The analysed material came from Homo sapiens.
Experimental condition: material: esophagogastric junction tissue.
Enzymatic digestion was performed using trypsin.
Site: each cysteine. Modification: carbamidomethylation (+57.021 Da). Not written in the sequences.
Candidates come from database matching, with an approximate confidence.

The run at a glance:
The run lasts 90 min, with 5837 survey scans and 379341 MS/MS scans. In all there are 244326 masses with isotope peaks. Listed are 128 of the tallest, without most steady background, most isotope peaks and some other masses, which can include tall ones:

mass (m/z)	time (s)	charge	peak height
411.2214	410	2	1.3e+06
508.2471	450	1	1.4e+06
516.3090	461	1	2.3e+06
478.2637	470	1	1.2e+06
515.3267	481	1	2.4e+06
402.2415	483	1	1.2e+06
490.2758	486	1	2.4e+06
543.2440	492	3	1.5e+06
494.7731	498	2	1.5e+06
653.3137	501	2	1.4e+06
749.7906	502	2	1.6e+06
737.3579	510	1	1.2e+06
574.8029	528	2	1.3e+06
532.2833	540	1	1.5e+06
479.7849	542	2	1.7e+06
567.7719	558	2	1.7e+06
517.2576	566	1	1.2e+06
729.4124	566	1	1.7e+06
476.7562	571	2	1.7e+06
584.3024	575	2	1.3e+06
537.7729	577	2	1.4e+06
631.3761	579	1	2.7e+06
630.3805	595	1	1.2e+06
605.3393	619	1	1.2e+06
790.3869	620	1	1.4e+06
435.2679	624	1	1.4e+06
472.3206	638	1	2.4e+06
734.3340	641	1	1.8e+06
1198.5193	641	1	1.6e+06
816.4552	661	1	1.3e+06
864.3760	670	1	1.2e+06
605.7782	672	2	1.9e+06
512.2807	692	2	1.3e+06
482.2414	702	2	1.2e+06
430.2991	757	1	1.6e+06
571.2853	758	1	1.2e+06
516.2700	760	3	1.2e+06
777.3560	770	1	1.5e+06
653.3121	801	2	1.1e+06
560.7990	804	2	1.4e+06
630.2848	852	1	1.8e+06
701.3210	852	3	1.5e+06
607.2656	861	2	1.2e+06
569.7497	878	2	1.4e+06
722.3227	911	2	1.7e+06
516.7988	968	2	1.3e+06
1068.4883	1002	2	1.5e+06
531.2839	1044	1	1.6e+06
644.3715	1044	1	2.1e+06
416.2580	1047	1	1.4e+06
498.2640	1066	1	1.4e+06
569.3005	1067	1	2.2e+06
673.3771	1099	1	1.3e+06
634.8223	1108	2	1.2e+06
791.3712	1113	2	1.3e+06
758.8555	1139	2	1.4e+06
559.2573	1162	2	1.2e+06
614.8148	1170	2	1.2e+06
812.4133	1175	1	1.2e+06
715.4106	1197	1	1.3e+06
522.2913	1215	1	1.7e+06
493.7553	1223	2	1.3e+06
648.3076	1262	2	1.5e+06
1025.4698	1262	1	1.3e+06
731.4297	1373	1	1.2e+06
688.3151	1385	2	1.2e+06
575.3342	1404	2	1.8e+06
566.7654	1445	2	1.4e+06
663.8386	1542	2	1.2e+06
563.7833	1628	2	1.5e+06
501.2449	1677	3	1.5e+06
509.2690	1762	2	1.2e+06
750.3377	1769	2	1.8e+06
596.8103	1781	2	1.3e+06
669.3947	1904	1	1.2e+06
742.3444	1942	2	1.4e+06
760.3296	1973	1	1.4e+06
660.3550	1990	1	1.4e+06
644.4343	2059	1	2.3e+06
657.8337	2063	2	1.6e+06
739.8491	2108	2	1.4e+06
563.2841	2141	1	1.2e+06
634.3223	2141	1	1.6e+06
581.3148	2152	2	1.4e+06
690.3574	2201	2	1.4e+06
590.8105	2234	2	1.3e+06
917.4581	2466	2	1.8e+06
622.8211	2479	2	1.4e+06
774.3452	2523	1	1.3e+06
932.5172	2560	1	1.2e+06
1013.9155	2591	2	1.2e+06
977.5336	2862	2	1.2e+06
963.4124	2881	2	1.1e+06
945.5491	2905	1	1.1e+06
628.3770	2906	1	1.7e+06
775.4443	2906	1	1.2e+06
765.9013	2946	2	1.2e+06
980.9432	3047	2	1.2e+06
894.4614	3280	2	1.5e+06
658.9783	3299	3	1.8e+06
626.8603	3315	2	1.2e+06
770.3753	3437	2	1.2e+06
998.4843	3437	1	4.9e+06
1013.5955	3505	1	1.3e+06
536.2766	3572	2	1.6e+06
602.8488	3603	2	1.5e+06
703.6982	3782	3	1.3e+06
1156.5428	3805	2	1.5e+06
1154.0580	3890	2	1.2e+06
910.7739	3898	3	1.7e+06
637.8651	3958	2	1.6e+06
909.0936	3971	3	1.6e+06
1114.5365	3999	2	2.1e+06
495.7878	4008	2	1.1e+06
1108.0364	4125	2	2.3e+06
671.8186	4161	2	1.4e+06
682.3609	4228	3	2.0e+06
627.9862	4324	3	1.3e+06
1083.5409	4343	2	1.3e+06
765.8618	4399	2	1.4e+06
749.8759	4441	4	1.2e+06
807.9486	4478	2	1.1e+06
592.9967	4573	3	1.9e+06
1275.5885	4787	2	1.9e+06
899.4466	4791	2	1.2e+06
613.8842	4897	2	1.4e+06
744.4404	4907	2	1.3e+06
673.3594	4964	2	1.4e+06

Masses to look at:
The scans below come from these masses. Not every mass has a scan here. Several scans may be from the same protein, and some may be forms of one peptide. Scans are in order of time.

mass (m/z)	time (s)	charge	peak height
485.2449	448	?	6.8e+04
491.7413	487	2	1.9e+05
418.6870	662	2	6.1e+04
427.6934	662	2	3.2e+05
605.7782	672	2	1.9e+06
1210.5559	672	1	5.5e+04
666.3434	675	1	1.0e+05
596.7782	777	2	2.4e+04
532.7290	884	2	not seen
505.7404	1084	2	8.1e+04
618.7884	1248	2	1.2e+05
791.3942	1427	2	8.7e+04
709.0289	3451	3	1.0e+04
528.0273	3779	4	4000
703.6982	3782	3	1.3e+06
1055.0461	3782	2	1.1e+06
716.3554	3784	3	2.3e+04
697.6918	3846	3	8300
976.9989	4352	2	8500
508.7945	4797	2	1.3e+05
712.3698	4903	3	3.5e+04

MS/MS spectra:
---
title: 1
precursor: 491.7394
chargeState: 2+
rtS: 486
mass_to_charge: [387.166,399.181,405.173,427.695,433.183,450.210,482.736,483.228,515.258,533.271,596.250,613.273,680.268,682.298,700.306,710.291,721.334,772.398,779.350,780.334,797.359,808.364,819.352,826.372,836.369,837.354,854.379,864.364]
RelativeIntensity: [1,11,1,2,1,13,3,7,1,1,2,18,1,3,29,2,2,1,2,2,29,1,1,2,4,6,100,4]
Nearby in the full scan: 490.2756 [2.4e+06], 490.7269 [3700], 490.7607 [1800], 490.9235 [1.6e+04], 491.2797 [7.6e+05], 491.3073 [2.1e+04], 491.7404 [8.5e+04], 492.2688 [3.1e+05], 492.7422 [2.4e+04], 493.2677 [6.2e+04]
Proposed sequence: KGPSYGMSR, 99%
Marked peaks: 854.38 y(8), 700.31 y(6), 797.36 y(7), 613.27 y(5), 450.21 y(4), 399.18 y(7)++, 483.23 precursor-NH3++, 837.35 y(8)-NH3, 836.37 y(8)-H2O, 482.74 precursor-H2O++, 682.30 y(6)-H2O, 721.33 b(7), 596.25 y(5)-NH3, 427.70 y(8)++, 779.35 y(7)-H2O, 780.33 y(7)-NH3, 433.18 y(4)-NH3, 808.36 b(8), 405.17 internal-GPSY, 533.27 b(5), 515.26 b(5)-H2O

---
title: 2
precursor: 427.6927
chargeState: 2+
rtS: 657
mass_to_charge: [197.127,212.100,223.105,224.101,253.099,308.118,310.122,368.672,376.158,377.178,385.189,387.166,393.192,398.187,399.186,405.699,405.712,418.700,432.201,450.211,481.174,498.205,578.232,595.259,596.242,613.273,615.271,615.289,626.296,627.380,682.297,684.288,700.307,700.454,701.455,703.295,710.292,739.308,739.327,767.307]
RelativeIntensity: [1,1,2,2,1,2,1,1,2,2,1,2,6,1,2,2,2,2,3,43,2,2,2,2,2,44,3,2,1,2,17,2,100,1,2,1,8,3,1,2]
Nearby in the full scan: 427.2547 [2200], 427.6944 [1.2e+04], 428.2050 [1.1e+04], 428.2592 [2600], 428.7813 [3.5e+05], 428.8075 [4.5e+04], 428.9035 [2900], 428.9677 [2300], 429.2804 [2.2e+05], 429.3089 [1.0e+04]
Relative to scan 1, this peptide measures about 128.09 Da lighter. Recurring here: scan 1's y(4), y(5), y(6) and y(7)++.
Proposed sequence: GPSYGMSR, 99%
Marked peaks: 700.31 y(6), 613.27 y(5), 450.21 y(4), 682.30 y(6)-H2O, 393.19 y(3), 432.20 y(4)-H2O, 387.17 b(4)-H2O, 595.26 y(5)-H2O, 376.16 y(3)-NH3, 596.24 y(5)-NH3, 224.10 b(3)-H2O, 399.19 y(7)++

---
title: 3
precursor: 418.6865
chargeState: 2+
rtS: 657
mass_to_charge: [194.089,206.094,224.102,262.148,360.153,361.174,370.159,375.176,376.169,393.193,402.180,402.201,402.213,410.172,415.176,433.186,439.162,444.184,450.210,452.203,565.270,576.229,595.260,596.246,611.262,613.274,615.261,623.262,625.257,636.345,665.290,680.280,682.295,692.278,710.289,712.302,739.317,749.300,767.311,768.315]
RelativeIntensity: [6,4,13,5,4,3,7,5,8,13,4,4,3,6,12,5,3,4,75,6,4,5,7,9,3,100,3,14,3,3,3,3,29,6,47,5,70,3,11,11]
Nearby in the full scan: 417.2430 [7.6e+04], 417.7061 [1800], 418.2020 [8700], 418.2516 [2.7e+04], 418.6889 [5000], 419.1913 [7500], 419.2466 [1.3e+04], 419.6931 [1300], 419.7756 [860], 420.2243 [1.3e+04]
Relative to scan 2, the neutral mass is about 18.01 Da lighter. Recurring here: scan 2's y(3), y(4) and y(5). Shifted by that mass: that scan's y(6) to 682.30.
Proposed sequence: GPS[Dehydrated]YGMSR, 85%
Marked peaks: 613.27 y(5), 450.21 y(4), 682.30 y(6), 224.10 b(3), 393.19 y(3), 596.25 y(5)-NH3, 376.17 y(3)-NH3, 595.26 y(5)-H2O, 410.17 precursor-NH3++, 433.19 y(4)-NH3, 375.18 y(3)-H2O, 262.15 y(2), 206.09 b(3)-H2O, 444.18 b(5), 439.16 internal-YGMS

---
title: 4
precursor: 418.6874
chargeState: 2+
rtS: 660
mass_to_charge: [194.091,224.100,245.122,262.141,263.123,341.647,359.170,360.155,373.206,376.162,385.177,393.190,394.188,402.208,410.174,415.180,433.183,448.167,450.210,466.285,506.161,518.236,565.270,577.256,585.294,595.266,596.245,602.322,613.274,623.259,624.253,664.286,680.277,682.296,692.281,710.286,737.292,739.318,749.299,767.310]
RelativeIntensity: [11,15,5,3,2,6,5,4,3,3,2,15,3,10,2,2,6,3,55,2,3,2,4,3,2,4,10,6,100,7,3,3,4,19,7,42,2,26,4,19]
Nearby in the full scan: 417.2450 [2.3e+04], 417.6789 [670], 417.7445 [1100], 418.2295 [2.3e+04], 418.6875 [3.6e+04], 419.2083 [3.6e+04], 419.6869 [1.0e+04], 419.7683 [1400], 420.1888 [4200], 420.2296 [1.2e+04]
The same precursor as scan 3 and at about the same time. Recurring here: scan 3's b(3), y(3), y(4), y(5) and y(6).
Proposed sequence: GPS[Dehydrated]YGMSR, 90%
Marked peaks: 613.27 y(5), 450.21 y(4), 682.30 y(6), 224.10 b(3), 393.19 y(3), 596.25 y(5)-NH3, 341.65 y(6)++, 433.18 y(4)-NH3, 245.12 y(2)-NH3, 595.27 y(5)-H2O, 664.29 y(6)-H2O, 376.16 y(3)-NH3, 410.17 precursor-NH3++

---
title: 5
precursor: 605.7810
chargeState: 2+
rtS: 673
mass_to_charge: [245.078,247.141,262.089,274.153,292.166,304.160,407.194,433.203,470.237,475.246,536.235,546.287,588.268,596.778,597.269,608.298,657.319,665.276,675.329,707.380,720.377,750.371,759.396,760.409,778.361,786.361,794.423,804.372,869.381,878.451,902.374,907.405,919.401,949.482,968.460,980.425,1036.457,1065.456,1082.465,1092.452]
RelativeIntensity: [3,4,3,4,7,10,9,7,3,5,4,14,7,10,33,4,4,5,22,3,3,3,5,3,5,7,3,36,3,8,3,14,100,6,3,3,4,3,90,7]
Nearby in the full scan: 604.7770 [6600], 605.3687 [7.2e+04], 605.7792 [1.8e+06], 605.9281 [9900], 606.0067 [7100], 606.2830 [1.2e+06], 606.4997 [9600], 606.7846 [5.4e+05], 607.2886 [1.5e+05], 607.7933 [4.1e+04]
Proposed sequence: KYDEELEER, 99%
Marked peaks: 919.40 y(7), 1082.47 y(8), 804.37 y(6), 597.27 precursor-NH3++, 675.33 y(5), 907.41 b(7), 546.29 y(4), 596.78 precursor-H2O++, 304.16 y(2), 407.19 b(3), 433.20 y(3), 786.36 y(6)-H2O, 292.17 b(2), 778.36 b(6), 665.28 b(5), 536.24 b(4), 657.32 y(5)-H2O, 1036.46 b(8), 274.15 b(2)-H2O, 245.08 internal-DE, 750.37 a(6), 902.37 y(7)-NH3

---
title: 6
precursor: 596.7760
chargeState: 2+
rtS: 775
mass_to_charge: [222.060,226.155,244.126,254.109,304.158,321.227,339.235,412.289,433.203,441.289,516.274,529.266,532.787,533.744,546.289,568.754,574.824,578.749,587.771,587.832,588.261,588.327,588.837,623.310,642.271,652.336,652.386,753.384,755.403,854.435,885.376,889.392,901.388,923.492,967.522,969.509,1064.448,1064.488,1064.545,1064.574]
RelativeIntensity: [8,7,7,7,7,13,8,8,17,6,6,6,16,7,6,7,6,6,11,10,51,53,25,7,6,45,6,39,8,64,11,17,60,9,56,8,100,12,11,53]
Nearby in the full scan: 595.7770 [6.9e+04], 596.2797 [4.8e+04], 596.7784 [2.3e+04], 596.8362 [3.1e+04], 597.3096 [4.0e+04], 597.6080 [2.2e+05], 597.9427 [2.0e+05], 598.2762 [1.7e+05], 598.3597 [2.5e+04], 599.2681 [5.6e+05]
Proposed sequence: KYD[Dehydrated]EELEER, 45%; KYDEE[Dehydrated]LEER, 25%; KYDE[Dehydrated]ELEER, 25%
Same sequence; the site is what is uncertain.
Marked peaks (best match): 1064.45 y(8), 901.39 y(7), 588.26 precursor-NH3++, 433.20 y(3), 889.39 b(7), 587.77 precursor-H2O++, 304.16 y(2), 546.29 y(4)

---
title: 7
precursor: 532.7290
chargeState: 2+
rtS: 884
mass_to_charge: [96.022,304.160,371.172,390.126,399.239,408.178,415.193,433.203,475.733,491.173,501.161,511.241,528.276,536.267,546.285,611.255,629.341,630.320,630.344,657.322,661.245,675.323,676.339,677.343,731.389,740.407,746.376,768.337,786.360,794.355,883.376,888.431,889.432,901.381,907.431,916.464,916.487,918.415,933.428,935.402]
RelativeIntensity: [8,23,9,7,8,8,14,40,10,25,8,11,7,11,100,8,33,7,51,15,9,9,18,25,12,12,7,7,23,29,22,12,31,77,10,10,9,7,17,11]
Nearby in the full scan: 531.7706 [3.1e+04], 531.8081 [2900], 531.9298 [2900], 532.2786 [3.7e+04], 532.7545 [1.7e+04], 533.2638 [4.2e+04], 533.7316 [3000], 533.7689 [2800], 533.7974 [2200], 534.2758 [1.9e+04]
Relative to scan 5, this peptide measures about 146.10 Da lighter. Recurring here: that scan's y(2), y(3), y(4) and y(5). Shifted by that mass: scan 5's b(4) to 390.13 (b(3) here).
Proposed sequence: YDE[Dehydrated]ELEER, 65%; YDEE[Dehydrated]LEER, 15%
Same sequence; the site is what is uncertain.
Marked peaks (best match): 546.29 y(4), 901.38 y(7), 433.20 y(3), 786.36 y(6), 304.16 y(2), 883.38 y(7)-H2O, 657.32 y(5)-H2O, 415.19 y(3)-H2O, 675.32 y(5), 501.16 b(4)-H2O, 768.34 y(6)-H2O, 528.28 y(4)-H2O, 390.13 b(3)

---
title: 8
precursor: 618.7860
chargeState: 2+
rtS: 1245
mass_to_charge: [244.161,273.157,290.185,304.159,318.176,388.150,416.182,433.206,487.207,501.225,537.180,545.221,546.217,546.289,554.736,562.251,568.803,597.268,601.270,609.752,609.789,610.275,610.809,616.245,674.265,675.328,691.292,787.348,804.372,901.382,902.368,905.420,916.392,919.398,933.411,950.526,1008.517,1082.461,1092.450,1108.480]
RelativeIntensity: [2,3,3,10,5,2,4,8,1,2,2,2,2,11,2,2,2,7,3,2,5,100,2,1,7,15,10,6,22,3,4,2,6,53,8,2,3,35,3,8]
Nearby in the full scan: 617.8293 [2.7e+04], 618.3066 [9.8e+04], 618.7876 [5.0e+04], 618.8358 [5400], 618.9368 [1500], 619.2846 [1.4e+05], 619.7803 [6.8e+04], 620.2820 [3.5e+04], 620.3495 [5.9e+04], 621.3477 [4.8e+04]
Relative to scan 5, this peptide measures about 26.01 Da heavier. The peaks in common include that scan's y(2), y(4), y(5), y(7) and y(8). Shifted by that mass: that scan's b(2) to 318.18, b(3) to 433.21, b(4) to 562.25, b(5) to 691.29, b(6) to 804.37.
Proposed sequence: [Delta:H(2)C(2)]-KYDEELEER, 85%
Marked peaks: 610.28 precursor-NH3++, 919.40 y(7), 1082.46 y(8), 804.37 b(6), 675.33 y(5), 546.29 y(4), 691.29 b(5), 304.16 y(2), 433.21 b(3), 933.41 b(7), 674.27 b(5)-NH3, 916.39 b(7)-NH3, 787.35 b(6)-NH3, 318.18 b(2), 609.79 precursor-H2O++, 902.37 y(7)-NH3, 416.18 b(3)-NH3, 901.38 y(7)-H2O, 290.19 a(2), 545.22 b(4)-NH3, 562.25 b(4), 905.42 a(7), 537.18 internal-YDEE

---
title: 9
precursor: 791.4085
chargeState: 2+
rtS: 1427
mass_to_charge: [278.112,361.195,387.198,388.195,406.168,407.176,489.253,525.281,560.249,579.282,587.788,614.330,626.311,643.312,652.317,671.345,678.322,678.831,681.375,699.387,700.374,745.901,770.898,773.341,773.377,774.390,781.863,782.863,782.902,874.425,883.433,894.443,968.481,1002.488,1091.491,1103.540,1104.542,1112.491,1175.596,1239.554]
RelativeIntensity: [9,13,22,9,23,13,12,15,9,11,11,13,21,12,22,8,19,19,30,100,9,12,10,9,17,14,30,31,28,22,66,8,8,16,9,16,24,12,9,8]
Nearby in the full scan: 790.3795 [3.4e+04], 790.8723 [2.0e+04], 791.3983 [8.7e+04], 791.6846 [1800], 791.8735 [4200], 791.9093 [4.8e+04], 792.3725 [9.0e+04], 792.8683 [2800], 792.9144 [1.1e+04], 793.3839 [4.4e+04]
Proposed sequence: IIVQCGPDVGRPDR, 80%
Marked peaks: 699.39 y(6), 883.43 b(8), 681.38 y(6)-H2O, 782.90 precursor-NH3++, 387.20 y(3), 678.32 y(12)++, 525.28 y(4)-H2O, 614.33 b(5), 968.48 y(9), 894.44 y(8)-NH3, 1239.55 y(11)-NH3, 671.35 b(6)

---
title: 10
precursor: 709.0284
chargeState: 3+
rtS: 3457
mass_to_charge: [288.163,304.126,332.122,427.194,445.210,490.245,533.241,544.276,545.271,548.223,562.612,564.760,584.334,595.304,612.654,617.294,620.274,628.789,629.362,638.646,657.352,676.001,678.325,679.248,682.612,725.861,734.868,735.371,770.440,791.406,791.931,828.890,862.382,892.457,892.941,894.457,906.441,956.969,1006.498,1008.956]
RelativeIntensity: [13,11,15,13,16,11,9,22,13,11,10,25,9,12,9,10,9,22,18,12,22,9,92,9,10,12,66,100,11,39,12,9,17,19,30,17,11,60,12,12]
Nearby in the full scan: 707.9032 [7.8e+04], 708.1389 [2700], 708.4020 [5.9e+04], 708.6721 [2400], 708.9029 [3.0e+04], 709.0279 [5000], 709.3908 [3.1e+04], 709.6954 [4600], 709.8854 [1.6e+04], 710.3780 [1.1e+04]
Proposed sequence: LVEW[Oxidation]IIVQCGPDVGRPDR, 40%
Marked peaks: 735.37 y(13)++ M+1, 678.33 y(12)++, 734.87 y(13)++, 956.97 y(16)++, 791.41 y(14)++, 564.76 y(10)++, 657.35 b(5), 544.28 b(4), 628.79 y(11)++, 892.46 y(15)++, 629.36 a(5), 332.12 internal-EW[Oxidation], 1006.50 y(17)++, 725.86 y(13)-H2O++, 770.44 b(6), 304.13 internal-EW[Oxidation]-CO, 620.27 y(11)-NH3++

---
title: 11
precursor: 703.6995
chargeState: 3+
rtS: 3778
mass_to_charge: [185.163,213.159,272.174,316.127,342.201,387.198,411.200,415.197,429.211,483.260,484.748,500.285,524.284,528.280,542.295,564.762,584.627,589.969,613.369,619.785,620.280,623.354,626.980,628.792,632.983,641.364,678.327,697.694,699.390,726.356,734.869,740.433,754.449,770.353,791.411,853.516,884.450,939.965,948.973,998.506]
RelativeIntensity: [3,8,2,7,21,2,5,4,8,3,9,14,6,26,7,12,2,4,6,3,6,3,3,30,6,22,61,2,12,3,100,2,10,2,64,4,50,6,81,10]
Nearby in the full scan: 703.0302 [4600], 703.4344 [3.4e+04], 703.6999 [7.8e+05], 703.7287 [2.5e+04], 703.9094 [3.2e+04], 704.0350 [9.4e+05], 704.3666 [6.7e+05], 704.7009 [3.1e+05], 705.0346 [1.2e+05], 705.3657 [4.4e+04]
Proposed sequence: LVEWIIVQCGPDVGRPDR, 99%
Marked peaks: 734.87 y(13)++, 948.97 y(16)++, 791.41 y(14)++, 678.33 y(12)++, 884.45 y(15)++, 628.79 y(11)++, 528.28 b(4), 641.36 b(5), 342.20 b(3), 500.29 a(4), 564.76 y(10)++, 699.39 y(6), 754.45 b(6), 998.51 y(17)++, 484.75 y(9)++, 429.21 internal-EWI, 213.16 b(2), 316.13 internal-EW, 542.30 internal-EWII, 613.37 a(5), 632.98 y(16)+++, 620.28 y(11)-NH3++, 939.97 y(16)-H2O++, 411.20 internal-EWI-H2O, 415.20 internal-VEW, 853.52 b(7), 589.97 y(15)+++, 726.36 y(13)-NH3++, 623.35 b(5)-H2O, 185.16 a(2), 619.79 y(11)-H2O++, 697.69 precursor-H2O+++, 387.20 y(3)

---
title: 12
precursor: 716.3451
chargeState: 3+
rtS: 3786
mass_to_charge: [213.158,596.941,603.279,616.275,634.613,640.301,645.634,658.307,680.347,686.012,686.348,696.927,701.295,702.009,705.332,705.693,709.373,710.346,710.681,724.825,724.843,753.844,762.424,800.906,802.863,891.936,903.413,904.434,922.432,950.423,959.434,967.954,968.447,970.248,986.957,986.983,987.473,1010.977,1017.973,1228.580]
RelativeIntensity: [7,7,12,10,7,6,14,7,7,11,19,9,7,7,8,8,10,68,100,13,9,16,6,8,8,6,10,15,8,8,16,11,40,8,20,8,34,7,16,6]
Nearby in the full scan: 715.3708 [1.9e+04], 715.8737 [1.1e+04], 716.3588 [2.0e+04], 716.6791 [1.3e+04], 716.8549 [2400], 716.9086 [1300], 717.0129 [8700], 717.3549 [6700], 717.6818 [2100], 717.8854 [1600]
Proposed sequence: LVEWIIVQCGPDVGRPDR with a calcium ion in place of two protons (+37.947 Da) (unlocalised), 35%
Marked peaks: 710.68 precursor-NH3+++, 710.35 precursor-H2O+++, 986.96 b(17)++, 753.84 y(13)++, 959.43 y(16)-NH3++, 645.63 y(16)+++, 967.95 y(16)++, 903.41 y(15)++, 213.16 b(2)

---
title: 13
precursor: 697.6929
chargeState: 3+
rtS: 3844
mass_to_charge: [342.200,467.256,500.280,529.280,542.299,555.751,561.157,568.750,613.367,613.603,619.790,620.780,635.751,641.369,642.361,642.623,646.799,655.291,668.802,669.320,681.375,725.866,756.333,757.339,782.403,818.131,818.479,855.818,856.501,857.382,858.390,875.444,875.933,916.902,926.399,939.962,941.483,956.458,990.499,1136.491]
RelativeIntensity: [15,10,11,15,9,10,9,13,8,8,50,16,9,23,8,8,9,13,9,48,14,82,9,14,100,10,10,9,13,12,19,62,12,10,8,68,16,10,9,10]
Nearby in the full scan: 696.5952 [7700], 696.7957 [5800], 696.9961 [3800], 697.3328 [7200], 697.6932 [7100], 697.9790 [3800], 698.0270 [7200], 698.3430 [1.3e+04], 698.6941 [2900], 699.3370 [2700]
Proposed sequence: LVEWIIVQCGPDVGRPD[Dehydrated]R, 30%; LVEWIIVQCGPD[Dehydrated]VGRPDR, 5%
Same sequence; the site is what is uncertain.
Marked peaks (best match): 782.40 y(14)++, 725.87 y(13)++, 939.96 y(16)++, 875.44 y(15)++, 619.79 y(11)++, 669.32 y(12)++, 641.37 b(5), 342.20 b(3), 681.38 y(6), 555.75 y(10)++, 542.30 internal-EWII, 613.37 a(5)

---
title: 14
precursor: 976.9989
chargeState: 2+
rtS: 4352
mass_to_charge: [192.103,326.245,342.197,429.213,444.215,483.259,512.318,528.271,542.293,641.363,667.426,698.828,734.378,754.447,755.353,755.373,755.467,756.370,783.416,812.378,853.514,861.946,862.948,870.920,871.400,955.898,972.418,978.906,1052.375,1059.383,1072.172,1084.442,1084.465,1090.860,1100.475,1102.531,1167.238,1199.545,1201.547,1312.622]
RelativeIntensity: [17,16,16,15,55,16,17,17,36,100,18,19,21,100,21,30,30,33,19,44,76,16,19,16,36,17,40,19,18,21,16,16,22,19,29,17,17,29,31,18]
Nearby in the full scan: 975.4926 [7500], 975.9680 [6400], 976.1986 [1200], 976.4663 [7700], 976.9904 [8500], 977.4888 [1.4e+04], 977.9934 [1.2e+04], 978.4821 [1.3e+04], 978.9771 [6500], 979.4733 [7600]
Compared with scan 11, the neutral mass is about 156.09 Da lighter. The peaks in common include that scan's b(3), b(4), b(5), b(6) and b(7). Shifted by that mass, divided by the ion's charge: scan 11's y(16)++ to 870.92 (y(15)++ here).
Proposed sequence: LVEWIIVQCGPDVGRPD, 99%
Marked peaks: 754.45 b(6), 641.36 b(5), 853.51 b(7), 444.22 y(4), 812.38 y(8), 972.42 y(9), 542.29 internal-EWII, 755.37 y(7), 1100.48 y(10), 1199.55 y(11), 1312.62 y(12), 512.32 internal-WIIV, 528.27 b(4), 870.92 y(15)++, 861.95 b(15)++, 326.25 internal-IIV, 342.20 b(3), 429.21 internal-EWI

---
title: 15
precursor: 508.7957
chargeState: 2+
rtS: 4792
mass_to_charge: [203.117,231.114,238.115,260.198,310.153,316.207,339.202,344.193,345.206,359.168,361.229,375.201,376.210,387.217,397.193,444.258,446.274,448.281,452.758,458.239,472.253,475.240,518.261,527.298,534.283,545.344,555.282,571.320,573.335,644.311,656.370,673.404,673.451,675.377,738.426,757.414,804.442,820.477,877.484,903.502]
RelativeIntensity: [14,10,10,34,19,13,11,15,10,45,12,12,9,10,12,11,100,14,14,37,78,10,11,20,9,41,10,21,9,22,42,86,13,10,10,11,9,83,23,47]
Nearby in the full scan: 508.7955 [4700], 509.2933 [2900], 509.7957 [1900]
Proposed sequence: [Delta:H(2)C(2)]-LGFQVWLK, 85%
Marked peaks: 446.27 y(3), 673.40 y(5), 820.48 y(6), 472.25 b(4), 656.37 y(5)-NH3, 545.34 y(4), 260.20 y(2), 877.48 y(7), 571.32 b(5), 527.30 internal-QVWL, 344.19 b(3), 316.21 a(3), 375.20 internal-FQV, 757.41 b(6), 444.26 a(4)

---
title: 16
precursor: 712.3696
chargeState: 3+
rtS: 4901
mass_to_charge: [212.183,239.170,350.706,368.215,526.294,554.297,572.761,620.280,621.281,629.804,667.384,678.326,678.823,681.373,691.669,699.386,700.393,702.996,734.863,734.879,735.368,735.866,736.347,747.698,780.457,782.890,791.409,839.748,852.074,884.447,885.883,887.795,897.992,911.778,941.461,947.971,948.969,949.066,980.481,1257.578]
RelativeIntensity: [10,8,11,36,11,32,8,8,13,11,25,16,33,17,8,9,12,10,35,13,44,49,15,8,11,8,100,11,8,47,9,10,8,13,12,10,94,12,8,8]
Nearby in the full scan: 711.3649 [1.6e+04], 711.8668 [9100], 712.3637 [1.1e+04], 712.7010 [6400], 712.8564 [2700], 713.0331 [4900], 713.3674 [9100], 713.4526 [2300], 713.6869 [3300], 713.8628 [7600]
Proposed sequence: [Delta:H(2)C(2)]-LVEWIIVQCGPDVGRPDR, 40%
Marked peaks: 791.41 y(14)++, 948.97 y(16)++, 735.87 y(13)++ M+2, 884.45 y(15)++, 735.37 y(13)++ M+1, 368.22 b(3), 734.86 y(13)++, 554.30 b(4), 667.38 b(5), 681.37 y(6)-H2O, 678.33 y(12)++, 780.46 b(6), 699.39 y(6), 620.28 y(11)-NH3++, 782.89 y(14)-NH3++

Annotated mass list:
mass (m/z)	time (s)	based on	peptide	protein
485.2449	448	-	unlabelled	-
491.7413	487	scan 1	KGPSYGMSR	TAGLN
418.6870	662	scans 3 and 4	GPS[Dehydrated]YGMSR	TAGLN
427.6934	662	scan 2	GPSYGMSR	TAGLN
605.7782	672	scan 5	KYDEELEER	TAGLN
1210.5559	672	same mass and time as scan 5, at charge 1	KYDEELEER	TAGLN
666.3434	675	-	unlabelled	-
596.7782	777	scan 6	KYD[Dehydrated]EELEER (site uncertain)	TAGLN
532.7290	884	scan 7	YDE[Dehydrated]ELEER (uncertain)	TAGLN, if the peptide is right
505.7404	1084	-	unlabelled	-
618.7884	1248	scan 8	[Delta:H(2)C(2)]-KYDEELEER	TAGLN
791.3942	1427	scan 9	IIVQCGPDVGRPDR (uncertain)	TAGLN, if the peptide is right
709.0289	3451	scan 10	LVEW[Oxidation]IIVQCGPDVGRPDR (only a guess)	TAGLN, if the peptide is right
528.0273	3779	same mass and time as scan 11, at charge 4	LVEWIIVQCGPDVGRPDR	TAGLN
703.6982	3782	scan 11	LVEWIIVQCGPDVGRPDR	TAGLN
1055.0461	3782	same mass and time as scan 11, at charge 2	LVEWIIVQCGPDVGRPDR	TAGLN
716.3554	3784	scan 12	LVEWIIVQCGPDVGRPDR with a calcium ion in place of two protons (+37.947 Da); the site is not settled (only a guess)	TAGLN, if the peptide is right
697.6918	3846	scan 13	LVEWIIVQCGPDVGRPD[Dehydrated]R (only a guess)	TAGLN, if the peptide is right
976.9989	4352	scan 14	LVEWIIVQCGPDVGRPD	TAGLN
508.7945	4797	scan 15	[Delta:H(2)C(2)]-LGFQVWLK	TAGLN
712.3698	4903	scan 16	[Delta:H(2)C(2)]-LVEWIIVQCGPDVGRPDR (only a guess)	TAGLN, if the peptide is right

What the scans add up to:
- Scans 1, 2, 3, 4, 5, 6, 8, 11, 14 and 15: 6 peptides of Transgelin (TAGLN, Q01995). These scans cover residues 4-12, 21-47 and 50-57 of its 201 residues. Scans 7, 9, 10, 12, 13 and 16 may belong here too.